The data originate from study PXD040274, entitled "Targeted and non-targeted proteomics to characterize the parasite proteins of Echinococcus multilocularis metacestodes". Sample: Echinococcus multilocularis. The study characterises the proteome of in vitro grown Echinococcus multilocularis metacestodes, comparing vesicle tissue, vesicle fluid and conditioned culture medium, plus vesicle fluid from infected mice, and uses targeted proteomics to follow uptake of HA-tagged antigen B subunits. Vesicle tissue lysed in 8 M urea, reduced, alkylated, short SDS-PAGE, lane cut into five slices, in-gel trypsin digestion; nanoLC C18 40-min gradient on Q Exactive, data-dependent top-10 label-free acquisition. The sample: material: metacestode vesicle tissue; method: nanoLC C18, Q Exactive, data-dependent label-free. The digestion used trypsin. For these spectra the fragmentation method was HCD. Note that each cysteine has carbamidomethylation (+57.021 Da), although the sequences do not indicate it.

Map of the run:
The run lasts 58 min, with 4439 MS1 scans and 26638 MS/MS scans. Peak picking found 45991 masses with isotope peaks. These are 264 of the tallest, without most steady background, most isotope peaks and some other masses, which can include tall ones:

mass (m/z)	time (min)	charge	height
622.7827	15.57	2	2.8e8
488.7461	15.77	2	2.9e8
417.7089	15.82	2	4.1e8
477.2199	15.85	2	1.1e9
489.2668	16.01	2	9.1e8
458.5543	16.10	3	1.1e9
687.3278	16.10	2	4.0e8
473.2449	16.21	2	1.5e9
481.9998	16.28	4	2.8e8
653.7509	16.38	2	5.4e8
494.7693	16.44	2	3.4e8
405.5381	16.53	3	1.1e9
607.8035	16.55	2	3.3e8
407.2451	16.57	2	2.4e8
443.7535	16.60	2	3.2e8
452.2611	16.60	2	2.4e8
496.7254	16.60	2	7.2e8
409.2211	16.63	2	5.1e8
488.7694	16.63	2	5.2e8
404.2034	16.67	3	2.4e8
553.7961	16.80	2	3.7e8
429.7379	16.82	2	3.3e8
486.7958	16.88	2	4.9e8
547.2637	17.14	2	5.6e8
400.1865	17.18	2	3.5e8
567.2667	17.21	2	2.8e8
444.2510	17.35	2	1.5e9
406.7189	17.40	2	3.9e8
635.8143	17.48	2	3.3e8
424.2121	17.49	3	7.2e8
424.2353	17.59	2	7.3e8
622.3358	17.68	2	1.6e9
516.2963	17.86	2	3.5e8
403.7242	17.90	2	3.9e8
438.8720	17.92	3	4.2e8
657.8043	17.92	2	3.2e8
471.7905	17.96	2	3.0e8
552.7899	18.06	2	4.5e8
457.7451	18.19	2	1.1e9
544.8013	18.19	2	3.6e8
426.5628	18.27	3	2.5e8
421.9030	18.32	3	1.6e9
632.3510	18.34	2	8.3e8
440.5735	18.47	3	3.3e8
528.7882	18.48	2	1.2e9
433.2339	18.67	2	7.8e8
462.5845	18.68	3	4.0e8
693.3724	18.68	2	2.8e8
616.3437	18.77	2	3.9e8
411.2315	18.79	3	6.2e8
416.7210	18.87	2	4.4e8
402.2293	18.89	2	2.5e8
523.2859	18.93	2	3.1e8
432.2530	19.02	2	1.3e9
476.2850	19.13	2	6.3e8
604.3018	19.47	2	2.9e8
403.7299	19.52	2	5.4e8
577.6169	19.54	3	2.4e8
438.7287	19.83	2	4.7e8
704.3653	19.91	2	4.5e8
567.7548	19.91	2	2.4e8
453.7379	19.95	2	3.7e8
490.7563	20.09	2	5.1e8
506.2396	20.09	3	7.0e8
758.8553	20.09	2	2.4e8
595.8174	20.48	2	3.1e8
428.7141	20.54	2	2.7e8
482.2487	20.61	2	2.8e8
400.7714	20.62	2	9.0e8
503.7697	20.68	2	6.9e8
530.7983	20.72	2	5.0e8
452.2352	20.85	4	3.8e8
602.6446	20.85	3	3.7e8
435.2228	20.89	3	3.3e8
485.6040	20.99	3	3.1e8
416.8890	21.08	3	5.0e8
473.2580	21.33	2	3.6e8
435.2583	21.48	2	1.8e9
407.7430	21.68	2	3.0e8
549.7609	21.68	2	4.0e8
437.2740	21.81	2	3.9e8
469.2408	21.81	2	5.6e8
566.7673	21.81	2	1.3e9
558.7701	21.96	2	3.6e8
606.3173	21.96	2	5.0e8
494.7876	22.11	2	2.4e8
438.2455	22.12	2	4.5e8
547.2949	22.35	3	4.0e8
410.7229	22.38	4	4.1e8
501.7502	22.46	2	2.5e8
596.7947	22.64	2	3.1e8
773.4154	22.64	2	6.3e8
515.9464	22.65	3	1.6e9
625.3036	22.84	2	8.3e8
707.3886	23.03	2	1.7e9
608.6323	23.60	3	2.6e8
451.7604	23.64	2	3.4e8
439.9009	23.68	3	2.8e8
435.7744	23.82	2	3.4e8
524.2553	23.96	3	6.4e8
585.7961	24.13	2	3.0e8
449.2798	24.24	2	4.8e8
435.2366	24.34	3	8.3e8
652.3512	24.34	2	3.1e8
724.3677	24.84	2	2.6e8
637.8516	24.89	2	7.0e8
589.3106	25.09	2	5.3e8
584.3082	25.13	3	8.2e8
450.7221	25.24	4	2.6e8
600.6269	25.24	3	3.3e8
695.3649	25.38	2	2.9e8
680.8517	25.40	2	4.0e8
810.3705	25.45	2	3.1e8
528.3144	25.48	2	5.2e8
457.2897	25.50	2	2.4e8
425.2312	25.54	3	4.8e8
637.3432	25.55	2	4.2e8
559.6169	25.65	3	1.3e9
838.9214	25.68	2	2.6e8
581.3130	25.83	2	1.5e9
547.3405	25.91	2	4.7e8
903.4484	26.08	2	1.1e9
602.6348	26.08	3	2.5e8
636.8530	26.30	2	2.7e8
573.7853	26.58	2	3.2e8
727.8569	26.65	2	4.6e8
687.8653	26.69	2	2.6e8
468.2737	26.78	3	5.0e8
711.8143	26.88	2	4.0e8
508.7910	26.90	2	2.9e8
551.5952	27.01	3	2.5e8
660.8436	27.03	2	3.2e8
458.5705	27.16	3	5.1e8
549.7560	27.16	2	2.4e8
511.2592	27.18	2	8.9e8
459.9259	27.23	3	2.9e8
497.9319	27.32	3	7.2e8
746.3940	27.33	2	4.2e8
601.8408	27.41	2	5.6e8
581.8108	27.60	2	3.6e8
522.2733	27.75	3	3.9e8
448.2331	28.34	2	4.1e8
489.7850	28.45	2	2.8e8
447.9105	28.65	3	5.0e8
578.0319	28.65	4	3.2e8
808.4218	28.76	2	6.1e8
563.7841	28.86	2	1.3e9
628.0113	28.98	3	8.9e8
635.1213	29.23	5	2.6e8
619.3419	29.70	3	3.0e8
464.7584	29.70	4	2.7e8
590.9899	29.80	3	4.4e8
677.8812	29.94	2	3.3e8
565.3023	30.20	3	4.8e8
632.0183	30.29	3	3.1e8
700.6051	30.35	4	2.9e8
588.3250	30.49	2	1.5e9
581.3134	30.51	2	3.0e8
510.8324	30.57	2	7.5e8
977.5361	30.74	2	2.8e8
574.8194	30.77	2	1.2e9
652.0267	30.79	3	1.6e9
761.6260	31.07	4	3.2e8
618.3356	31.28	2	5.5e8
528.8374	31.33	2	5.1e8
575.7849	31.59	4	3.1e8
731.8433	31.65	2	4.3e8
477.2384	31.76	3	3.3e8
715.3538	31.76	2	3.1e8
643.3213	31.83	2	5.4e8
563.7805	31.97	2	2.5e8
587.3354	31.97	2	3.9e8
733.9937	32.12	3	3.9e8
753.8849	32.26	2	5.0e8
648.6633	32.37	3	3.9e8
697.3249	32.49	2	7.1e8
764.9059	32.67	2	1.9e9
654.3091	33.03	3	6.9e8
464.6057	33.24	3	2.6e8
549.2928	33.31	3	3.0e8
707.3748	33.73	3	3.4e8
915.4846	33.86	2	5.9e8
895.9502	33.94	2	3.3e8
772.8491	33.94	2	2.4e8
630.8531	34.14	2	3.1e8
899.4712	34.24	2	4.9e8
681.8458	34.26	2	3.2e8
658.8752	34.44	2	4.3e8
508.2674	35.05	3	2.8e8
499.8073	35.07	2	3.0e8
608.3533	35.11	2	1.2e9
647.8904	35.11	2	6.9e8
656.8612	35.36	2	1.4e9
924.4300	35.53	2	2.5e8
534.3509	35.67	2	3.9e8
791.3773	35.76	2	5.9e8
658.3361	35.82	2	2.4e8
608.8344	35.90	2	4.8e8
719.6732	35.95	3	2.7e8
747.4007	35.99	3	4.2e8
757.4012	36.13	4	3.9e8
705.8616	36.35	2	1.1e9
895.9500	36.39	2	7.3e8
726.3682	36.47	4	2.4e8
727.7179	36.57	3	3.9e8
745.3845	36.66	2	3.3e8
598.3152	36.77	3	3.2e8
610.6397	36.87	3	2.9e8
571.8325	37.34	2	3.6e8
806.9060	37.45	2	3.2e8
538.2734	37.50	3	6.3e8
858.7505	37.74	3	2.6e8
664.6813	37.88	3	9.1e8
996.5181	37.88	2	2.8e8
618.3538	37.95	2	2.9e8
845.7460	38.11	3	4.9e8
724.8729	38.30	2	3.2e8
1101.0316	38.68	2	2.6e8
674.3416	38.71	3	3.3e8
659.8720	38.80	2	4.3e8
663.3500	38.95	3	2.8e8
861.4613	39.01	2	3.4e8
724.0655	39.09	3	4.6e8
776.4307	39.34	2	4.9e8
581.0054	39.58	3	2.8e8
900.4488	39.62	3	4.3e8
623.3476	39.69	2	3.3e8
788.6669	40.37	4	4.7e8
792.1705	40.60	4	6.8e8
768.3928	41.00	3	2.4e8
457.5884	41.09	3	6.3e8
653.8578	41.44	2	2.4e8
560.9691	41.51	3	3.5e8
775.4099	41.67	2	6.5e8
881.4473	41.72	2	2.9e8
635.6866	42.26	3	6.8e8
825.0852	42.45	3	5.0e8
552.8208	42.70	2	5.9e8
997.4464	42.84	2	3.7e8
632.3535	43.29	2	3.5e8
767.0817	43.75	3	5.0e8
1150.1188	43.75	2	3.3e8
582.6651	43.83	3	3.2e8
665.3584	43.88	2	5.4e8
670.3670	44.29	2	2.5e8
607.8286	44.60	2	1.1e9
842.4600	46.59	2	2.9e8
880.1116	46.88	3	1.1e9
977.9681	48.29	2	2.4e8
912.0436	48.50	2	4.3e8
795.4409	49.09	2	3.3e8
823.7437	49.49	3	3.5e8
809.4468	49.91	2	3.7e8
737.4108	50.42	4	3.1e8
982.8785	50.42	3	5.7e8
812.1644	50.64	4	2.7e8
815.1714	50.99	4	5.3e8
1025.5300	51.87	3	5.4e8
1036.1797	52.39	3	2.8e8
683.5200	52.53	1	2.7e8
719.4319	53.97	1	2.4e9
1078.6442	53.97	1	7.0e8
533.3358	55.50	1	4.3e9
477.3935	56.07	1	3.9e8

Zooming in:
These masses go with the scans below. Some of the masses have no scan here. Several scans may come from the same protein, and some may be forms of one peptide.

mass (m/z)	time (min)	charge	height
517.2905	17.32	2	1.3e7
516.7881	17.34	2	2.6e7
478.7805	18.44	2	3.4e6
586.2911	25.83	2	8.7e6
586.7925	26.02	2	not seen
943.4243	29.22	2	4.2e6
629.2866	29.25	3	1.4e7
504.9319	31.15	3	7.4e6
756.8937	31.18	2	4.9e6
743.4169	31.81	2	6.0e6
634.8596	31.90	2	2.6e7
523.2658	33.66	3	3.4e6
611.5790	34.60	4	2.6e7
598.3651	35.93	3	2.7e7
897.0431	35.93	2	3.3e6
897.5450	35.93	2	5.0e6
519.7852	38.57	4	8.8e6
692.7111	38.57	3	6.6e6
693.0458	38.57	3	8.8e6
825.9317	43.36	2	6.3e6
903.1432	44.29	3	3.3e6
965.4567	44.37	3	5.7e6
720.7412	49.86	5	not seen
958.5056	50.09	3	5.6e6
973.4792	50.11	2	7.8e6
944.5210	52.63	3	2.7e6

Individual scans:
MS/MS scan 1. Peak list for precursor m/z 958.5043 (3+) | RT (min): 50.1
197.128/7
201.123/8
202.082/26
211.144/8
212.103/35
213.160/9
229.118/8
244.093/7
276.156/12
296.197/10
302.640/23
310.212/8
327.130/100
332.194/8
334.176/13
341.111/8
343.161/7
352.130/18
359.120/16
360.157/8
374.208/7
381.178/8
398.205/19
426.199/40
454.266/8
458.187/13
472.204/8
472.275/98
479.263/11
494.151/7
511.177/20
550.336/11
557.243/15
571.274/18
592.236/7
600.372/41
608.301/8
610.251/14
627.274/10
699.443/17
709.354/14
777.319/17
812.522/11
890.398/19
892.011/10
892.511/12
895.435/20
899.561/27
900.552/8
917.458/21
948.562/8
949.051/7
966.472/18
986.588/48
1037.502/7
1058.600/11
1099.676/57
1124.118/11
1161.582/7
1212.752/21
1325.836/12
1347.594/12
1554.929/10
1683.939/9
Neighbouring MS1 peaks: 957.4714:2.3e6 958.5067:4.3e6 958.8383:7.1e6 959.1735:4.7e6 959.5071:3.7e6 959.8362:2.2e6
Explained peaks:
y2: 276.16
y4: 472.28
y5: 600.37
y6: 699.44
y7: 812.52
y8: 899.56
y9: 986.59
y10: 1099.68
y10^2: 550.34
y11: 1212.75
y12: 1325.84
y14: 1554.93
y15: 1683.94
y16^2: 892.01
y17^2: 948.56
y19^2: 1058.60
y20^2: 1124.12
b2: 202.08
b6: 627.27
y4-18: 454.27
b5-17: 511.18
b6-17: 610.25
int. PV: 197.13
int. LS: 201.12
int. NP: 212.10
int. IV: 213.16
int. VE: 229.12
int. EN: 244.09
int. PND: 327.13
int. GYI: 334.18
int. END-18: 341.11
int. VEN: 343.16
int. MGY: 352.13
int. END: 359.12
int. PNDV: 426.20
int. VEND: 458.19
int. ENDL: 472.20
int. PNDVM: 557.24
y16^2+i: 892.51
Candidate peptides:
  SNPNDVMGYIVENDLILSSLVKPVEK 99%
Source protein: Ubiquinone biosynthesis monooxygenase COQ6 (EmuJ_000422500, A0A068Y403)

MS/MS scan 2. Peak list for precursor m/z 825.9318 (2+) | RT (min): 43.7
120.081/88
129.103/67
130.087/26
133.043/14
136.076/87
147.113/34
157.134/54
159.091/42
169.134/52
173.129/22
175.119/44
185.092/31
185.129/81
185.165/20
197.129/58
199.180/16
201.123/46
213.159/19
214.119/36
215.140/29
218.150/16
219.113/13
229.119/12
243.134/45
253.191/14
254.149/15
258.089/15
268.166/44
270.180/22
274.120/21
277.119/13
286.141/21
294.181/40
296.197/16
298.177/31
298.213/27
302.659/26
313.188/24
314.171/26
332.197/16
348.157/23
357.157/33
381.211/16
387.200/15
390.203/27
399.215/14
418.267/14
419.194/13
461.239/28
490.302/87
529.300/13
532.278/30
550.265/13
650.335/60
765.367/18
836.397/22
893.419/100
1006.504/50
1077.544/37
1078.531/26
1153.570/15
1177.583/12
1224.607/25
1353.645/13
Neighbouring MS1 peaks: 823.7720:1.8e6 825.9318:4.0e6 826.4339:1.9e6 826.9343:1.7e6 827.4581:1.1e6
Explained peaks:
y1: 147.11
y2: 294.18
y4: 490.30
y5: 650.34
y6: 765.37
y7: 836.40
y8: 893.42
y9: 1006.50
y10: 1077.54
y11: 1224.61
y12: 1353.65
b2: 185.13
b3: 298.21
y1-18: 129.10
y1-17: 130.09
a2: 157.13
int. ALGA: 313.19
int. AIE: 314.17
int. FAL: 332.20
int. EFA: 348.16
int. CPV: 357.16
int. IEF: 390.20
int. AIEF: 461.24
F immonium: 120.08
C(cam) immonium: 133.04
Candidate peptides:
  LAIEFALGADCPVFK 99%
Source protein: Aspartate aminotransferase, mitochondrial (EmuJ_001134100, A0A068YN78)

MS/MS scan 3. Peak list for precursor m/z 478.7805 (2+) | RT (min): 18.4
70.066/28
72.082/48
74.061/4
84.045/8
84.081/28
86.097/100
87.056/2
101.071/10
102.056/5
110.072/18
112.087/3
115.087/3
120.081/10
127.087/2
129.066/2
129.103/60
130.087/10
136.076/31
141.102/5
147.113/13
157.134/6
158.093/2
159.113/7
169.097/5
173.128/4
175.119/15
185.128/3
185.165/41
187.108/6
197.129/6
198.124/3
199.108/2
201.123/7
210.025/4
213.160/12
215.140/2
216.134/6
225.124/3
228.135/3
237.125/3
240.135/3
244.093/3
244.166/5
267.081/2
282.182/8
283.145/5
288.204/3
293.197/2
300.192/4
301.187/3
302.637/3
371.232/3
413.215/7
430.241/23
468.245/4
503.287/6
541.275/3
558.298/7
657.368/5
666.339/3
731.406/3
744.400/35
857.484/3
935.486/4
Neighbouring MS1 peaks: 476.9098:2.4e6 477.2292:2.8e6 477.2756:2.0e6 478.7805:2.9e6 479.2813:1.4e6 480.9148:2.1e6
Explained peaks:
y1: 175.12
y4: 430.24
y5: 558.30
y6: 657.37
y7: 744.40
y8: 857.48
b2: 213.16
b3: 300.19
y1-17: 158.09
y4-17: 413.22
y5-17: 541.28
b3-18: 282.18
a2: 185.17
int. SV-28: 159.11
int. SV-18: 169.10
int. LS-28: 173.13
int. SV: 187.11
int. LS: 201.12
int. VQ: 228.14
P immonium: 70.07
V immonium: 72.08
T immonium: 74.06
Q-17 immonium: 84.05
L/I immonium: 86.10
Q immonium: 101.07
R-17 immonium: 112.09
Candidate peptides:
  VLSVQPGTR 99%
Source protein: Ubiquinone biosynthesis monooxygenase COQ6 (EmuJ_000422500, A0A068Y403)

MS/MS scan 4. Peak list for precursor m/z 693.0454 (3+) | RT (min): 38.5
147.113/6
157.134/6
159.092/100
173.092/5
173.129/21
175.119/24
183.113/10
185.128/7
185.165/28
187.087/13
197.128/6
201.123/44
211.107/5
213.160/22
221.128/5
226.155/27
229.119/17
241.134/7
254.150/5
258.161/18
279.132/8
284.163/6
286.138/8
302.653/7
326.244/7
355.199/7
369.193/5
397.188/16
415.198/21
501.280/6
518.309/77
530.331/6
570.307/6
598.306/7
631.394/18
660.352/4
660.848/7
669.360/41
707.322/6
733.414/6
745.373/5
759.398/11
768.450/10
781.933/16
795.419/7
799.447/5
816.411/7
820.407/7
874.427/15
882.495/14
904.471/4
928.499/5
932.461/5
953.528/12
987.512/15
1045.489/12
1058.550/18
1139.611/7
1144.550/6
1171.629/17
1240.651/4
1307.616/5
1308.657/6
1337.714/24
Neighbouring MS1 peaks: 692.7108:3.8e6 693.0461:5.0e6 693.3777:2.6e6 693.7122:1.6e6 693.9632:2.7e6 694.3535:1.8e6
Explained peaks:
y1: 175.12
y4: 518.31
y5: 631.39
y6: 768.45
y7: 882.50
y8: 953.53
y9: 1139.61
y9^2: 570.31
y10: 1240.65
y11: 1337.71
y11^2: 669.36
y12^2: 733.41
y13^2: 781.93
b2: 229.12
b3: 415.20
y4-17: 501.28
y11-18^2: 660.35
y11-17^2: 660.85
b2-18: 211.11
b3-18: 397.19
a2: 201.12
int. VP: 197.13
int. PK: 226.16
int. PTWANH: 707.32
W immonium: 159.09
Candidate peptides:
  EVWVPKPTWANHIPVFR isolated at M+1 99%
Source protein: Aspartate aminotransferase, mitochondrial (EmuJ_001134100, A0A068YN78)

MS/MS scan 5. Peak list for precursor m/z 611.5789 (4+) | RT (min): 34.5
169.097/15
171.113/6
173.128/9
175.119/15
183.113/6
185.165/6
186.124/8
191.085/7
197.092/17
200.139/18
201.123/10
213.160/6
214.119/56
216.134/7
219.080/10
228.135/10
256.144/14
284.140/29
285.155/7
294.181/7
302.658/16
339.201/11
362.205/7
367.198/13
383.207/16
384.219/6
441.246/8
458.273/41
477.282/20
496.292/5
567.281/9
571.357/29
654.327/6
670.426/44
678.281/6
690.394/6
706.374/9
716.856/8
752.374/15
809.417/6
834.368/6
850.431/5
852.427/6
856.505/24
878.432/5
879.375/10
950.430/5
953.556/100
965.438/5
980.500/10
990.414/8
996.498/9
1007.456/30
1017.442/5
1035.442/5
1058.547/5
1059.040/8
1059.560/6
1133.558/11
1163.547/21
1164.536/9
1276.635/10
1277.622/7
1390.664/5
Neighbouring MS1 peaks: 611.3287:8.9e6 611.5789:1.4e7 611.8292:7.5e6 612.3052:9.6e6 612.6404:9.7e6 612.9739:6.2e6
Explained peaks:
y1: 175.12
y4: 458.27
y5: 571.36
y6: 670.43
y7: 856.51
y8: 953.56
y8^2: 477.28
y17^2: 980.50
y19^2: 1058.55
b2: 214.12
y4-17: 441.25
b2-17: 197.09
b4-17: 367.20
b16-17^2: 878.43
a2: 186.12
int. LG: 171.11
int. VL-28: 185.17
int. NL-28: 200.14
int. VL: 213.16
int. SK: 216.13
int. NL: 228.14
int. PW-28: 256.14
int. PW: 284.14
int. NLG: 285.16
int. PWV: 383.21
int. PWVL: 496.29
y19^2+i: 1059.04
Candidate peptides:
  VNLGVGAYRDDNSKPWVLPSVR isolated at M+1 90%
Source protein: Aspartate aminotransferase, mitochondrial (EmuJ_001134100, A0A068YN78)

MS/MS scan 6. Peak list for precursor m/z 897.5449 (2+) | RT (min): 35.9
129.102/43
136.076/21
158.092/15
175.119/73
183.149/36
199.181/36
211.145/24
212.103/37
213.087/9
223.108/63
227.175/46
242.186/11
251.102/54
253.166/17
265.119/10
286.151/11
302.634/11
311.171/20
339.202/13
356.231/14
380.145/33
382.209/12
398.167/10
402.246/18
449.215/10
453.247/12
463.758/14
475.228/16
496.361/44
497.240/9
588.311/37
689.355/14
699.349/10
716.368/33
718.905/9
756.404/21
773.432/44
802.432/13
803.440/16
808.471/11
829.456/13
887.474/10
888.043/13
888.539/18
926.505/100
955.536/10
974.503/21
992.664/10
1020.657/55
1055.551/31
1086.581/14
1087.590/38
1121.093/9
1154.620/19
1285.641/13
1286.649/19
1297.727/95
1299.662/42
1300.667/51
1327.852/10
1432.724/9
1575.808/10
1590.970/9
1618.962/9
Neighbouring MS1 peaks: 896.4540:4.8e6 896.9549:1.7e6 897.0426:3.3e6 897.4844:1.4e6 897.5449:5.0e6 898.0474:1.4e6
Explained peaks:
y1: 175.12
y7: 773.43
y8: 887.47
y9: 974.50
y10: 1087.59
y12: 1297.73
b2: 227.18
b4: 496.36
b9: 1020.66
b12: 1327.85
b15: 1618.96
y1-17: 158.09
y3-17: 286.15
y4-17: 449.22
y7-17: 756.40
y13-17^2: 718.91
a2: 199.18
a9: 992.66
a15: 1590.97
prec-18^2: 888.04
prec-17^2: 888.54
Y immonium: 136.08
Candidate peptides:
  ILIRPIISNPPLYGAR isolated at M+1 99%
Source protein: Aspartate aminotransferase, mitochondrial (EmuJ_001134100, A0A068YN78)

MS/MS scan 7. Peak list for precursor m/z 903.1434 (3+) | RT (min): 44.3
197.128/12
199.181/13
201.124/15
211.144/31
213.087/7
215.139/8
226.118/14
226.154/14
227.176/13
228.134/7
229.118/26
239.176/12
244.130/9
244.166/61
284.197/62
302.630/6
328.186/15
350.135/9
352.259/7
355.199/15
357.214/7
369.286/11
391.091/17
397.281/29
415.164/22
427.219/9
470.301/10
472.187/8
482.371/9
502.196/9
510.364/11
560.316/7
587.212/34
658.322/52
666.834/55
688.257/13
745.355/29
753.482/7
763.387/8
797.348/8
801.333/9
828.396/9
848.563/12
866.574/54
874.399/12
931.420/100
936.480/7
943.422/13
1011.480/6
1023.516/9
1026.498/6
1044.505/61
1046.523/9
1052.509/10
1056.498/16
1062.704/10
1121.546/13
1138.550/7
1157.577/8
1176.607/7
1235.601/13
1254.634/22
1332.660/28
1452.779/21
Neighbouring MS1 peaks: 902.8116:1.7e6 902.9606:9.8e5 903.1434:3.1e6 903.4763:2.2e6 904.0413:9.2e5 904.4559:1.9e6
Explained peaks:
y2: 244.17
y6: 658.32
y7: 745.36
y8: 874.40
y9: 931.42
y10: 1044.51
y12: 1254.63
b3: 284.20
b4: 397.28
b5: 510.36
b7: 753.48
b8: 866.57
b13: 1452.78
y2-18: 226.15
y3-18: 355.20
y10-18: 1026.50
b8-18: 848.56
a4: 369.29
a5: 482.37
int. PV: 197.13
int. IL-28: 199.18
int. LD-28: 201.12
int. LP: 211.14
int. DP: 213.09
int. IL: 227.18
int. LD: 229.12
int. DK: 244.13
int. LDK: 357.21
int. CDD: 391.09
int. PGME: 415.16
int. LLDK: 470.30
int. PVCD: 472.19
int. PVCDD: 587.21
Candidate peptides:
  GILLLDKLPVCDDPIIGESPGMEPK isolated at M+1 99%
Source protein: Ubiquitin carboxyl-terminal hydrolase (EmuJ_000957900, A0A068YI49)

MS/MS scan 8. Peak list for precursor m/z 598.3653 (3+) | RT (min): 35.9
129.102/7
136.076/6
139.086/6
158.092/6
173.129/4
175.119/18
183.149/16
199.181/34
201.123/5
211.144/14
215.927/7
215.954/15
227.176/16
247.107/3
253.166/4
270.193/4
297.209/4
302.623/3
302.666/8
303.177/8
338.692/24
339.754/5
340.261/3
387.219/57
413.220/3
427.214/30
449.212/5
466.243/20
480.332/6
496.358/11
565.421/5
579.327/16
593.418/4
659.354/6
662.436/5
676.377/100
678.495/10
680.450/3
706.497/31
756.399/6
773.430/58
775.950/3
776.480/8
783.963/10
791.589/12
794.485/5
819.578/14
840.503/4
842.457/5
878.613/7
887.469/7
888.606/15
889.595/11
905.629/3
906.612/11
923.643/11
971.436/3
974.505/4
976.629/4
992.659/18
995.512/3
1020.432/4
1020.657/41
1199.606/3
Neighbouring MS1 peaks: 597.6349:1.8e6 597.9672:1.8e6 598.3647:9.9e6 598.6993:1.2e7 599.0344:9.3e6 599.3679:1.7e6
Explained peaks:
y1: 175.12
y3: 303.18
y4: 466.24
y5: 579.33
y6: 676.38
y6^2: 338.69
y7: 773.43
y7^2: 387.22
y8: 887.47
y9: 974.51
y14^2: 783.96
y15^2: 840.50
b2: 227.18
b3: 340.26
b4: 496.36
b5: 593.42
b5^2: 297.21
b6: 706.50
b7: 819.58
b8: 906.61
b9: 1020.66
y1-17: 158.09
y4-17: 449.21
y6-17: 659.35
y7-17: 756.40
b8-18: 888.61
b8-17: 889.60
a2: 199.18
a5: 565.42
a7: 791.59
a8: 878.61
a9: 992.66
int. IS-28: 173.13
int. PI-28: 183.15
int. IS: 201.12
int. PI: 211.14
int. IR: 270.19
int. LIRP: 480.33
Y immonium: 136.08
Candidate peptides:
  ILIRPIISNPPLYGAR 99%
Source protein: Aspartate aminotransferase, mitochondrial (EmuJ_001134100, A0A068YN78)

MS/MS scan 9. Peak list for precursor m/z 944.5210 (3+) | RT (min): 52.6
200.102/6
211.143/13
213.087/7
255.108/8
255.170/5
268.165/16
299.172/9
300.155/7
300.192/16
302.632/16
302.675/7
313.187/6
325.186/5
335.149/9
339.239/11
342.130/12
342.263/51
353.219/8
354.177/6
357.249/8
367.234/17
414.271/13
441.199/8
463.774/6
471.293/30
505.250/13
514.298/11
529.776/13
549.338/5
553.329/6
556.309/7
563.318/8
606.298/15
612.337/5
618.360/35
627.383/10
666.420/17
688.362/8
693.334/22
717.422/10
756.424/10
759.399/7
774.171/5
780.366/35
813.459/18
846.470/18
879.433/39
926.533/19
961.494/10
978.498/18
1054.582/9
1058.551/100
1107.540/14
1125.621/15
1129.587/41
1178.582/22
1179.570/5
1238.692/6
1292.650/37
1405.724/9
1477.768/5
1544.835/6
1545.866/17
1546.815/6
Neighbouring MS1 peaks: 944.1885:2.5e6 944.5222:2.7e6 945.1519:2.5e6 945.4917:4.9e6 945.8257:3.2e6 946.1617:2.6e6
Explained peaks:
y3: 357.25
y4: 414.27
y5: 471.29
y6: 618.36
y7: 717.42
y8: 846.47
y9: 961.49
y10: 1058.55
y10^2: 529.78
y11: 1129.59
y12: 1292.65
y13: 1405.72
b3: 300.19
b7: 666.42
y3-18: 339.24
b6-18: 549.34
int. PLG: 268.17
int. GIQ: 299.17
int. IEG: 300.16
int. IQA: 313.19
int. GGPL: 325.19
int. PDE: 342.13
int. PLGV: 367.23
int. PDEV: 441.20
int. PLGVF: 514.30
int. PLGVFI: 627.38
Candidate peptides:
  SVLPLGVFIEGIQALYAPDEVFGGPLK isolated at M+2 98%
Source protein: Ubiquinone biosynthesis monooxygenase COQ6 (EmuJ_000422500, A0A068Y403)

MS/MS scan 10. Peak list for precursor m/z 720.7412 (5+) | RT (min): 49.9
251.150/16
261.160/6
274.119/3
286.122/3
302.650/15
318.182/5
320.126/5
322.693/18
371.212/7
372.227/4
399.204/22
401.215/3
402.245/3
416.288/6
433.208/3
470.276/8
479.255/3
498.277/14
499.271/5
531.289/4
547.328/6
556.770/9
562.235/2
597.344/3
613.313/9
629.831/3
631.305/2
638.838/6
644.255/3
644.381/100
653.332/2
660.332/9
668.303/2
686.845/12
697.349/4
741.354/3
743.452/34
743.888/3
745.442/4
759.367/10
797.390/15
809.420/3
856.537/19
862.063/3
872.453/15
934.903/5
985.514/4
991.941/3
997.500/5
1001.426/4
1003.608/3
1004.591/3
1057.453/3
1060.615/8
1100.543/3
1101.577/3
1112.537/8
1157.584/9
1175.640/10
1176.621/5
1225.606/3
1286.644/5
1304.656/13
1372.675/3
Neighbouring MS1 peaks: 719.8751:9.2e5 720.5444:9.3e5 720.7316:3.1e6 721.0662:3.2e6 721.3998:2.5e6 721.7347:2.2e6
Explained peaks:
y3: 402.25
y4: 531.29
y5: 660.33
y6: 797.39
y6^2: 399.20
y8: 997.50
y9: 1112.54
y9^2: 556.77
y10: 1225.61
y10^2: 613.31
y11: 1372.68
y11^2: 686.85
b2: 251.15
b6: 697.35
b17^2: 991.94
b18^2: 1057.45
int. PMFAD: 562.24
Candidate peptides:
  LHPMFADGQ(deam)QQDSHEFLMIFLDSLHEELNR isolated at M+1 25%
  LHPMFADGQQ(deam)QDSHEFLMIFLDSLHEELNR isolated at M+1 25%
  LHPMFADGQQQ(deam)DSHEFLMIFLDSLHEELNR isolated at M+1 25%
  LHPMFADGQQQDSHEFLMIFLDSLHEELNR isolated at M+2 10%
Source protein: Ubiquitin carboxyl-terminal hydrolase (EmuJ_000957900, A0A068YI49)

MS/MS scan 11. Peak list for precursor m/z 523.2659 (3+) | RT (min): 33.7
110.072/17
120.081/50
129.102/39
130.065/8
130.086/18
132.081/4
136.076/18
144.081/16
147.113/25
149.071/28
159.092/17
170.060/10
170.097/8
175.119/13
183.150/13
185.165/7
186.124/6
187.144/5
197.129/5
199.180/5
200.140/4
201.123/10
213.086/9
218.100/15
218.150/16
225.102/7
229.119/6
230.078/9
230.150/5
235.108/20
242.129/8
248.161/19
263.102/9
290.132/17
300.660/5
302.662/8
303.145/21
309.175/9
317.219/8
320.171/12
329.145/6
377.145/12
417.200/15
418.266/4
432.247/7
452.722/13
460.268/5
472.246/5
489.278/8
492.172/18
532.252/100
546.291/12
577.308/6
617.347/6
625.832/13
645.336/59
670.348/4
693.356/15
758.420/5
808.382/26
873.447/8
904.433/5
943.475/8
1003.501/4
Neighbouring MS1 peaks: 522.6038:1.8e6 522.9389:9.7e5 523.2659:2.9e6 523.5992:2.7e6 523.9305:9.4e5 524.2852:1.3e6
Explained peaks:
y1: 147.11
y2: 248.16
y4: 418.27
y6: 670.35
y8: 943.48
y8^2: 472.25
y10^2: 577.31
y11^2: 625.83
y1-18: 129.10
y1-17: 130.09
y2-18: 230.15
y4-17^2: 201.12
a2: 290.13
H immonium: 110.07
W immonium: 159.09
Candidate peptides:
  WMPPICLHDAVTK 99%
Source protein: Ubiquitin carboxyl-terminal hydrolase (EmuJ_000957900, A0A068YI49)

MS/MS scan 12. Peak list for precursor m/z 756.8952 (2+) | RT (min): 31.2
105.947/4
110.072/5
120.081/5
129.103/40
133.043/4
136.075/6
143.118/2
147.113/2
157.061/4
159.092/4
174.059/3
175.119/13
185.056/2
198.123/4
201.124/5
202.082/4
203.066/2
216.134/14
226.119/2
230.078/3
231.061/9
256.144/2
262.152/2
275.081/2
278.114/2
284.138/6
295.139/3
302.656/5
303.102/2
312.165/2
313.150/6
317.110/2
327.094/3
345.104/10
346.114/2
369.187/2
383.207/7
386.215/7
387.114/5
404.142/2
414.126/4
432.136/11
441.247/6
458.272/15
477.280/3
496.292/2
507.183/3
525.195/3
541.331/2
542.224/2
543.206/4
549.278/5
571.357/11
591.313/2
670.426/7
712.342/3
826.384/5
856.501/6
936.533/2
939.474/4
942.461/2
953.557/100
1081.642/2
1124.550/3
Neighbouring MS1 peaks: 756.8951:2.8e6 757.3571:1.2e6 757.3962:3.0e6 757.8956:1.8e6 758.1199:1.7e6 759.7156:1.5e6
Explained peaks:
y1: 175.12
y4: 458.27
y5: 571.36
y6: 670.43
y7: 856.50
y8: 953.56
y8^2: 477.28
y9: 1081.64
y9^2: 541.33
b2: 231.06
b3: 345.10
b4: 432.14
y4-17: 441.25
y8-17: 936.53
b3-18: 327.09
b4-18: 414.13
b5-18: 542.22
b5-17: 543.21
a2: 203.07
a3: 317.11
a4: 404.14
int. SK-18: 198.12
int. NS: 202.08
int. SK: 216.13
int. DN: 230.08
int. PW-28: 256.14
int. PW: 284.14
int. PWV: 383.21
int. PWVL: 496.29
W immonium: 159.09
Candidate peptides:
  DDNSKPWVLPSVR 99%
Source protein: Aspartate aminotransferase, mitochondrial (EmuJ_001134100, A0A068YN78)

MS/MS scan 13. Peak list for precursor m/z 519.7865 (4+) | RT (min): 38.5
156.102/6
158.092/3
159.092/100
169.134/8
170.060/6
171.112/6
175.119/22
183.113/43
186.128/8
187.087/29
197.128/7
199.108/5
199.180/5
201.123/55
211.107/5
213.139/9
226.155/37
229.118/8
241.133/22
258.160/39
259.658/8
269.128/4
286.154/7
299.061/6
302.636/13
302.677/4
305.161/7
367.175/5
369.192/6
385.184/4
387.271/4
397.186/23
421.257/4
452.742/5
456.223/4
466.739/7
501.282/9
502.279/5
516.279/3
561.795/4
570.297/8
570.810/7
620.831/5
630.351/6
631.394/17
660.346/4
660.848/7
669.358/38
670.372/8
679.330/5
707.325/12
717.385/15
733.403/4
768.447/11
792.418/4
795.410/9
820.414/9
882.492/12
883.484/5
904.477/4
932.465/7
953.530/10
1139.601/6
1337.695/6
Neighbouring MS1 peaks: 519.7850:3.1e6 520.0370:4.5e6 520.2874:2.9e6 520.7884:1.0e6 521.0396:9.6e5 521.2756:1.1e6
Explained peaks:
y1: 175.12
y3: 421.26
y4^2: 259.66
y5: 631.39
y6: 768.45
y7: 882.49
y8: 953.53
y9: 1139.60
y10^2: 620.83
y11: 1337.70
y11^2: 669.36
y12^2: 733.40
b2: 229.12
y1-17: 158.09
y2-17: 305.16
y4-17: 501.28
y9-17^2: 561.80
y11-18^2: 660.35
y11-17^2: 660.85
b2-18: 211.11
b3-18: 397.19
a2: 201.12
int. VP-28: 169.13
int. PT-28: 171.11
int. VP: 197.13
int. PT: 199.11
int. PK: 226.16
int. VW-28: 258.16
int. VW: 286.15
int. PTW-18: 367.18
int. PTW: 385.18
int. PTWA: 456.22
int. PTWANH: 707.33
W immonium: 159.09
Candidate peptides:
  EVWVPKPTWANHIPVFR 99%
Source protein: Aspartate aminotransferase, mitochondrial (EmuJ_001134100, A0A068YN78)

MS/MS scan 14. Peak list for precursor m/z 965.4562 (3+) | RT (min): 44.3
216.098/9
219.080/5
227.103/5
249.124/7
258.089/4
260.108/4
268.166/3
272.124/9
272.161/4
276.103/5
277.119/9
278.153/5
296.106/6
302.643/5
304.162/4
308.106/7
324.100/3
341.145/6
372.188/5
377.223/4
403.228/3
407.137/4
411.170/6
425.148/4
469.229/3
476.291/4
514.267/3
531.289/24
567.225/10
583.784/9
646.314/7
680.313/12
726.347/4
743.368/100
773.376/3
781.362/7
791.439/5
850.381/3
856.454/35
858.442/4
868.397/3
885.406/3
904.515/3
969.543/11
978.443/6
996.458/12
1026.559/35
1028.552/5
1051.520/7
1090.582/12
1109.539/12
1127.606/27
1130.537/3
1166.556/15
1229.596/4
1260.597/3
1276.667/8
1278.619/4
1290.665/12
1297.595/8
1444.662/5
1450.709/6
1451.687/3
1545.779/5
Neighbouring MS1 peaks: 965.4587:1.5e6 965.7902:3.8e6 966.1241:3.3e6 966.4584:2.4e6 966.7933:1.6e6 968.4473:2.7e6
Explained peaks:
y2: 304.16
y3: 403.23
y4: 531.29
y5: 646.31
y6: 743.37
y6^2: 372.19
y7: 856.45
y8: 969.54
y9: 1026.56
y10: 1127.61
y11: 1290.67
y12: 1450.71
b4: 567.23
b5: 680.31
b6: 781.36
b7: 868.40
b8: 996.46
b9: 1109.54
b10: 1166.56
b10^2: 583.78
b11: 1297.60
b12: 1444.66
y4-17: 514.27
y6-17: 726.35
b7-18: 850.38
b8-18: 978.44
int. SQ: 216.10
int. TGL: 272.16
int. CY-28: 296.11
int. FC: 308.11
int. CY: 324.10
int. PDQ: 341.15
int. CYT-18: 407.14
int. CYT: 425.15
Candidate peptides:
  NWEHITSQIGMFCYTGLLPDQVER 99%
Source protein: Aspartate aminotransferase, mitochondrial (EmuJ_001134100, A0A068YN78)
Another precursor seems to contribute: EFYSQWGEITDVVVMK, 2+, precursor 965.97. Ions: b2 277.12, y2 278.15, y3 377.22, y4 476.29, y8 904.52, y10 1090.58, y11 1276.67

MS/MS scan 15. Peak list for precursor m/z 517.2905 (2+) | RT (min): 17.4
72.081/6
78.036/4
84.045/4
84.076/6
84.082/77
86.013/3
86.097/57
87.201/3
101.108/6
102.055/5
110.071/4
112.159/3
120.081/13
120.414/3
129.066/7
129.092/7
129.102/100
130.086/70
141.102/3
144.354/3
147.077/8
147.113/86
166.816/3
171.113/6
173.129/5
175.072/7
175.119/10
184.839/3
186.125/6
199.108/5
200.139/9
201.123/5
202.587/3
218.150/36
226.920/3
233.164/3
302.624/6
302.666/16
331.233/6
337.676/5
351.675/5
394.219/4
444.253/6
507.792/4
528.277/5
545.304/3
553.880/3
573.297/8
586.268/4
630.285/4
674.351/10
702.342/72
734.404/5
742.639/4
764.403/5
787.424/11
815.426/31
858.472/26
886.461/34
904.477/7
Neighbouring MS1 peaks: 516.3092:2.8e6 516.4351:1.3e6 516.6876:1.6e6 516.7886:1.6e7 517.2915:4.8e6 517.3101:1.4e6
Explained peaks:
y1: 147.11
y2: 218.15
y3: 331.23
b2: 175.07
b4: 444.25
b5: 573.30
b6: 702.34
b6^2: 351.68
b7: 815.43
b8: 886.46
y1-18: 129.10
y1-17: 130.09
y2-18: 200.14
y2-17: 201.12
a2: 147.08
a5: 545.30
a6: 674.35
a8: 858.47
int. LREE: 528.28
E-18 immonium: 84.05
K-17 immonium: 84.08
L/I immonium: 86.10
K immonium: 101.11
E immonium: 102.06
Candidate peptides:
  SSLREELAK isolated at M+1 99%
Source protein: Aspartate aminotransferase, mitochondrial (EmuJ_001134100, A0A068YN78)

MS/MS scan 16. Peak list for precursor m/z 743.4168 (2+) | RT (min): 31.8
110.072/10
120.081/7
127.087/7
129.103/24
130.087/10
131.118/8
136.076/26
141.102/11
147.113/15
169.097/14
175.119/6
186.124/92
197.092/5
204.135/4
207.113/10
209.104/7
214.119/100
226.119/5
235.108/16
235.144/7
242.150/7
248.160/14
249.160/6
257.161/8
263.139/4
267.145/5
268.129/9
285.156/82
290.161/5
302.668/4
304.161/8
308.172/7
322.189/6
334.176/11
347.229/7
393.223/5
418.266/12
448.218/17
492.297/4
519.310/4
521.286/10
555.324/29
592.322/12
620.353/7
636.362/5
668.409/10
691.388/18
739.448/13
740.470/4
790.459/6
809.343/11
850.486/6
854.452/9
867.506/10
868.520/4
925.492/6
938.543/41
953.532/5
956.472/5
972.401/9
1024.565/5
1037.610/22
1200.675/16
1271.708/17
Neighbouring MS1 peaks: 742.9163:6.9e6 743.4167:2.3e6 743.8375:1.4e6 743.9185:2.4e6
Explained peaks:
y1: 147.11
y2: 248.16
y3: 347.23
y4: 418.27
y5: 555.32
y6: 668.41
y7: 739.45
y8: 867.51
y9: 938.54
y10: 1037.61
y10^2: 519.31
y11: 1200.68
y12: 1271.71
y12^2: 636.36
b2: 214.12
b3: 285.16
b4: 448.22
y1-18: 129.10
y1-17: 130.09
y8-17: 850.49
y11-17^2: 592.32
b2-17: 197.09
b3-18: 267.15
b3-17: 268.13
a2: 186.12
a3: 257.16
int. AY-28: 207.11
int. HA: 209.10
int. AY: 235.11
int. YV-28: 235.14
int. YV: 263.14
int. HAV: 308.17
int. AIH: 322.19
int. VAY: 334.18
int. AIHA: 393.22
H immonium: 110.07
Y immonium: 136.08
Candidate peptides:
  NVAYVAQAIHAVTK isolated at M+1 99%
Source protein: Aspartate aminotransferase, mitochondrial (EmuJ_001134100, A0A068YN78)

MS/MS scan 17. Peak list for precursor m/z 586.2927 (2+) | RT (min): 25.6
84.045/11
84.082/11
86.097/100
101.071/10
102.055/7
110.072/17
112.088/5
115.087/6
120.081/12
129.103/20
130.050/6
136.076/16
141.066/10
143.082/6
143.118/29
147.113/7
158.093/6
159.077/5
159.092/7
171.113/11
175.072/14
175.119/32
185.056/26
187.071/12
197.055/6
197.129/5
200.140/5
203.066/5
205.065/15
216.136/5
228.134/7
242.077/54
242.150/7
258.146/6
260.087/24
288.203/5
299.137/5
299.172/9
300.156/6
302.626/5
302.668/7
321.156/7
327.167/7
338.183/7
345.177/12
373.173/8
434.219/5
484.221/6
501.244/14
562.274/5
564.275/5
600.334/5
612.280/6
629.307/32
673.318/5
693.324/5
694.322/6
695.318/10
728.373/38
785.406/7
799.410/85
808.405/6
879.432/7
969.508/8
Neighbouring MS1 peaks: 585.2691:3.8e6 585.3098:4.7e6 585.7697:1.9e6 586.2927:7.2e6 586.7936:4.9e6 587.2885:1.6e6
Explained peaks:
y1: 175.12
y2: 338.18
y3: 501.24
y4: 629.31
y5: 728.37
y6: 799.41
y8: 969.51
b2: 203.07
b3: 260.09
b4: 373.17
y1-17: 158.09
y2-17: 321.16
y3-17: 484.22
y4-17: 612.28
b2-18: 185.06
b3-18: 242.08
a2: 175.07
a4: 345.18
int. GI-28: 143.12
int. GI: 171.11
int. VQ-28: 200.14
int. VQ: 228.13
int. GIA: 242.15
int. SGI: 258.15
int. AVQ: 299.17
Q-17 immonium: 84.05
L/I immonium: 86.10
Q immonium: 101.07
R-17 immonium: 112.09
Y immonium: 136.08
Candidate peptides:
  DSGIAVQYYR 99%
Source protein: Aspartate aminotransferase, mitochondrial (EmuJ_001134100, A0A068YN78)

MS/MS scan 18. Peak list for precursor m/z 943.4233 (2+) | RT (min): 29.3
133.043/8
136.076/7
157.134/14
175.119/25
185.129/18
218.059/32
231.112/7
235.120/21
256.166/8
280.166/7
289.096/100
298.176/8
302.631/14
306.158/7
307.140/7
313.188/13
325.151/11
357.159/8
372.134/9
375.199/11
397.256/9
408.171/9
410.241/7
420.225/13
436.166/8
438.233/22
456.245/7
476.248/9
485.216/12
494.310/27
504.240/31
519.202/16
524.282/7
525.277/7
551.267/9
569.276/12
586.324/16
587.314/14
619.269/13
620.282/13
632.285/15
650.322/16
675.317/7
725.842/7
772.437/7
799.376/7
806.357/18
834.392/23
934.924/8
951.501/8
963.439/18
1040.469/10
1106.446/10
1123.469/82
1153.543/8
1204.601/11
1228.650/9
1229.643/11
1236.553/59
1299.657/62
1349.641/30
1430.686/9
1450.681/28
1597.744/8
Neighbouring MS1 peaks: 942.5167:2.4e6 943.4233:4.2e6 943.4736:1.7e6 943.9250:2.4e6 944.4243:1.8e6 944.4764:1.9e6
Explained peaks:
y1: 175.12
y3: 375.20
y4: 504.24
y5: 619.27
y7: 834.39
y8: 963.44
y9: 1123.47
y10: 1236.55
y11: 1349.64
y11^2: 675.32
y12: 1450.68
y12^2: 725.84
y13: 1597.74
y13^2: 799.38
b2: 218.06
b3: 289.10
b4: 436.17
y9-17: 1106.45
b5-18: 519.20
b6-18: 632.29
a1: 133.04
a4: 408.17
prec-17^2: 934.92
Candidate peptides:
  CGAFTLICESKDEAER 99%
Source protein: Aspartate aminotransferase, mitochondrial (EmuJ_001134100, A0A068YN78)
Another precursor seems to contribute: TGPSLMPGGHAEAWPHIK, 2+, precursor 943.47. Ions: y3 397.26, b5 456.25, y4 494.31, y8 951.50, y12 1299.66

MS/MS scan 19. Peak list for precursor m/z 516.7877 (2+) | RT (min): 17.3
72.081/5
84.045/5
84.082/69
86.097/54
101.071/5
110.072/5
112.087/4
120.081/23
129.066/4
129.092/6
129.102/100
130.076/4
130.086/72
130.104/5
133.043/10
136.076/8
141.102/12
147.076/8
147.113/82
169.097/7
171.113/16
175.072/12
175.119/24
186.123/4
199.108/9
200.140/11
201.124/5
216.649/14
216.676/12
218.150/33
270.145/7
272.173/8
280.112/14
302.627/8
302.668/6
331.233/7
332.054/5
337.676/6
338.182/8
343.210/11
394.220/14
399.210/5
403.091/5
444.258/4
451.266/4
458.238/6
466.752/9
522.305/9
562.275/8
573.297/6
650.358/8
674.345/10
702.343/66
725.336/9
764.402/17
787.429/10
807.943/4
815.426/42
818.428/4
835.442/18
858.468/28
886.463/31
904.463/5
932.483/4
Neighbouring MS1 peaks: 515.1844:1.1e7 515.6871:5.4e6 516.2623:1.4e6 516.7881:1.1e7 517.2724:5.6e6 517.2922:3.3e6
Explained peaks:
y1: 147.11
y2: 218.15
y3: 331.23
b2: 175.07
b4: 444.26
b5: 573.30
b6: 702.34
b7: 815.43
b8: 886.46
y1-18: 129.10
y1-17: 130.09
y2-18: 200.14
y2-17: 201.12
b3-18: 270.15
b7-18^2: 399.21
a2: 147.08
a6: 674.35
a7: 787.43
a8: 858.47
E-18 immonium: 84.05
K-17 immonium: 84.08
L/I immonium: 86.10
R-17 immonium: 112.09
y1-18+i: 130.10
Candidate peptides:
  SSLREELAK 99%
Source protein: Aspartate aminotransferase, mitochondrial (EmuJ_001134100, A0A068YN78)
Another precursor seems to contribute: TPANQAIYR, 2+, precursor 517.28. Ions: y1 175.12, b2 199.11, y2 338.18, y3 451.27, y4 522.31, y5 650.36, y6 764.40, y7 835.44

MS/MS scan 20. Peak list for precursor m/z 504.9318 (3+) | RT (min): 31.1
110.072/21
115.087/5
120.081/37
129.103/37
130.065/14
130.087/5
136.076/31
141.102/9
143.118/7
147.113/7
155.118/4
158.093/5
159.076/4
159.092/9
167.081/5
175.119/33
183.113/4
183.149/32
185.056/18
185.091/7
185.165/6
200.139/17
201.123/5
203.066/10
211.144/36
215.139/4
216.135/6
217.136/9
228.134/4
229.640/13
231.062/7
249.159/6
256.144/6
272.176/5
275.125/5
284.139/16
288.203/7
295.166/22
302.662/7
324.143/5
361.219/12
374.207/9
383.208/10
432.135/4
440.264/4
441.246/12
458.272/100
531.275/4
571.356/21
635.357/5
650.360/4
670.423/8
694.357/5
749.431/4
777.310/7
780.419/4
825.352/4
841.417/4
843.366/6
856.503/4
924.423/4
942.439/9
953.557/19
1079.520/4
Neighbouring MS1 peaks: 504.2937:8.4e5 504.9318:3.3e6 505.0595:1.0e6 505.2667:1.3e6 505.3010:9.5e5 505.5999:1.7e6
Same neutral mass as scan 12, in a different charge state and at about the same time. The peaks in common include scan 12's b2, b4, y1, y4, y5, y6, y7 and y8.
Explained peaks:
y1: 175.12
y3: 361.22
y4: 458.27
y4^2: 229.64
y5: 571.36
y6: 670.42
y7: 856.50
y8: 953.56
b2: 231.06
b4: 432.14
b7: 843.37
b8: 942.44
y1-17: 158.09
y4-18: 440.26
y4-17: 441.25
b7-18: 825.35
b8-18: 924.42
a2: 203.07
int. PWV: 383.21
W immonium: 159.09
Candidate peptides:
  DDNSKPWVLPSVR 99%
Source protein: Aspartate aminotransferase, mitochondrial (EmuJ_001134100, A0A068YN78)

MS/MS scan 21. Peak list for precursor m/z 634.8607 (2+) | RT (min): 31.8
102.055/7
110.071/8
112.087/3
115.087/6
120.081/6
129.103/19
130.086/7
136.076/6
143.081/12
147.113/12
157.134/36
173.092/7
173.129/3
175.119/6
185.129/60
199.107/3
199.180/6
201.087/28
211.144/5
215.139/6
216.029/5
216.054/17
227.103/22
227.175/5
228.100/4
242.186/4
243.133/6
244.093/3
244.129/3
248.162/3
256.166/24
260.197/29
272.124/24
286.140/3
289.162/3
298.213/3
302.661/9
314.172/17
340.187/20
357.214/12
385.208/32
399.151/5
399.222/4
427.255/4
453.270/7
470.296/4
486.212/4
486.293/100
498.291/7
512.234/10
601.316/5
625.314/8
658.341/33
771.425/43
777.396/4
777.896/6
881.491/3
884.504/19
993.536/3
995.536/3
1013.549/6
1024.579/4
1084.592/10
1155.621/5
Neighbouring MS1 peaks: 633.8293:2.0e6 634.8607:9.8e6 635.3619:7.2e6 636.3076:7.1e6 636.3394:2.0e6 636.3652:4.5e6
Explained peaks:
y1: 147.11
y2: 260.20
y4: 486.29
y5: 601.32
y6: 658.34
y7: 771.43
y8: 884.50
y9: 1013.55
y10: 1084.59
y11: 1155.62
b2: 185.13
b3: 256.17
b4: 385.21
b5: 498.29
y1-18: 129.10
y1-17: 130.09
y2-18: 242.19
y9-18: 995.54
a2: 157.13
a4: 357.21
a5: 470.30
int. AA-28: 115.09
int. AA: 143.08
int. AE-28: 173.09
int. PE-28: 199.11
int. IL-28: 199.18
int. AE: 201.09
int. EI-28: 215.14
int. PE: 227.10
int. IL: 227.18
int. EI: 243.13
int. AAE: 272.12
int. LGD: 286.14
int. AEI: 314.17
int. PEL: 340.19
int. GDPE: 399.15
int. ILGD: 399.22
int. AEIL: 427.26
E immonium: 102.06
Candidate peptides:
  IAAEILGDPELK 99%
Source protein: Aspartate aminotransferase, mitochondrial (EmuJ_001134100, A0A068YN78)

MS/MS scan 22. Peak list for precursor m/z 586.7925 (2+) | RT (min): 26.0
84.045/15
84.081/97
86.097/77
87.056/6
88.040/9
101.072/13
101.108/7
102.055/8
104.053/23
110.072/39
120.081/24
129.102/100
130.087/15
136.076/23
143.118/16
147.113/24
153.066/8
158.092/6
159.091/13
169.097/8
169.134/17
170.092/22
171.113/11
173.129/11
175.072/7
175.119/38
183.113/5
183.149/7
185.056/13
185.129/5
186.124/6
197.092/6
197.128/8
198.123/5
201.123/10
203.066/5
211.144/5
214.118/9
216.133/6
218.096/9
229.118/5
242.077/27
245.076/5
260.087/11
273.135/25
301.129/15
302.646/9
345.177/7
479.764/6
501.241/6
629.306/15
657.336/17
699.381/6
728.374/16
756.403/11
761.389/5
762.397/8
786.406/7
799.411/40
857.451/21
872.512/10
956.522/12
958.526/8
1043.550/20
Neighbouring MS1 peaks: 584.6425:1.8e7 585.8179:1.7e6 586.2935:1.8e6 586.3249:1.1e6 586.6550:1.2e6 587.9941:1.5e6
Explained peaks:
y1: 175.12
y3: 501.24
y4: 629.31
y5: 728.37
y6: 799.41
b2: 203.07
b3: 260.09
y1-17: 158.09
b2-18: 185.06
b3-18: 242.08
a1: 88.04
a2: 175.07
Q-17 immonium: 84.05
L/I immonium: 86.10
Q immonium: 101.07
Y immonium: 136.08
Candidate peptides:
  DSGIAVQYYR isolated at M+1 99%
Source protein: Aspartate aminotransferase, mitochondrial (EmuJ_001134100, A0A068YN78)

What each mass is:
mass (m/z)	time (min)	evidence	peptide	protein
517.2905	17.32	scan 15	SSLREELAK isolated at M+1	Aspartate aminotransferase, mitochondrial (A0A068YN78)
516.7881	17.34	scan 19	SSLREELAK	Aspartate aminotransferase, mitochondrial (A0A068YN78)
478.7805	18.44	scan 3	VLSVQPGTR	Ubiquinone biosynthesis monooxygenase COQ6 (A0A068Y403)
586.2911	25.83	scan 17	DSGIAVQYYR	Aspartate aminotransferase, mitochondrial (A0A068YN78)
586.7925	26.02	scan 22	DSGIAVQYYR isolated at M+1	Aspartate aminotransferase, mitochondrial (A0A068YN78)
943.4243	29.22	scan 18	CGAFTLICESKDEAER	Aspartate aminotransferase, mitochondrial (A0A068YN78)
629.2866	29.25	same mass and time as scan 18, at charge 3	CGAFTLICESKDEAER	Aspartate aminotransferase, mitochondrial (A0A068YN78)
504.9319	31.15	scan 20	DDNSKPWVLPSVR	Aspartate aminotransferase, mitochondrial (A0A068YN78)
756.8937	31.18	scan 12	DDNSKPWVLPSVR	Aspartate aminotransferase, mitochondrial (A0A068YN78)
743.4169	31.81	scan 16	NVAYVAQAIHAVTK isolated at M+1	Aspartate aminotransferase, mitochondrial (A0A068YN78)
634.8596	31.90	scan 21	IAAEILGDPELK	Aspartate aminotransferase, mitochondrial (A0A068YN78)
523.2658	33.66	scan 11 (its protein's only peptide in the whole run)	WMPPICLHDAVTK	Ubiquitin carboxyl-terminal hydrolase (A0A068YI49) (rests on one peptide)
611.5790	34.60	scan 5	VNLGVGAYRDDNSKPWVLPSVR isolated at M+1	Aspartate aminotransferase, mitochondrial (A0A068YN78)
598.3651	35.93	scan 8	ILIRPIISNPPLYGAR	Aspartate aminotransferase, mitochondrial (A0A068YN78)
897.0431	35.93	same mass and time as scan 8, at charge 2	ILIRPIISNPPLYGAR	Aspartate aminotransferase, mitochondrial (A0A068YN78)
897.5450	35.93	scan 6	ILIRPIISNPPLYGAR isolated at M+1	Aspartate aminotransferase, mitochondrial (A0A068YN78)
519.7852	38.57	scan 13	EVWVPKPTWANHIPVFR	Aspartate aminotransferase, mitochondrial (A0A068YN78)
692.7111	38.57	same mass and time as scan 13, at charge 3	EVWVPKPTWANHIPVFR	Aspartate aminotransferase, mitochondrial (A0A068YN78)
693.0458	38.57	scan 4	EVWVPKPTWANHIPVFR isolated at M+1	Aspartate aminotransferase, mitochondrial (A0A068YN78)
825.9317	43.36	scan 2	LAIEFALGADCPVFK	Aspartate aminotransferase, mitochondrial (A0A068YN78)
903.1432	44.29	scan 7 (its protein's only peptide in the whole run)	GILLLDKLPVCDDPIIGESPGMEPK isolated at M+1	Ubiquitin carboxyl-terminal hydrolase (A0A068YI49) (rests on one peptide)
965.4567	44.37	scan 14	NWEHITSQIGMFCYTGLLPDQVER	Aspartate aminotransferase, mitochondrial (A0A068YN78)
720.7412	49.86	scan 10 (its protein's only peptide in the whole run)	LHPMFADGQ(deam)QQDSHEFLMIFLDSLHEELNR isolated at M+1 (uncertain)	Ubiquitin carboxyl-terminal hydrolase (A0A068YI49) (rests on one peptide)
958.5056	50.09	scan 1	SNPNDVMGYIVENDLILSSLVKPVEK	Ubiquinone biosynthesis monooxygenase COQ6 (A0A068Y403)
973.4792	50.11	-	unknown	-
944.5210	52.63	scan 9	SVLPLGVFIEGIQALYAPDEVFGGPLK isolated at M+2	Ubiquinone biosynthesis monooxygenase COQ6 (A0A068Y403)

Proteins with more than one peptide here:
- Scans 1, 3 and 9: 3 peptides of Ubiquinone biosynthesis monooxygenase COQ6 (EmuJ_000422500, A0A068Y403). These scans cover residues 125-150, 334-342 and 418-444 of its 508 residues.
- Scans 2, 4, 5, 6, 8, 12, 13, 14, 15, 16, 17, 18, 19, 20, 21 and 22: 11 peptides of Aspartate aminotransferase, mitochondrial (EmuJ_001134100, A0A068YN78). These scans cover residues 50-71, 98-112, 143-169, 279-294, 301-328, 347-355, 361-384 and 408-421 of its 421 residues.
- Scans 7, 10 and 11: 3 peptides of Ubiquitin carboxyl-terminal hydrolase (EmuJ_000957900, A0A068YI49). These scans cover residues 104-128, 134-146 and 528-557 of its 787 residues.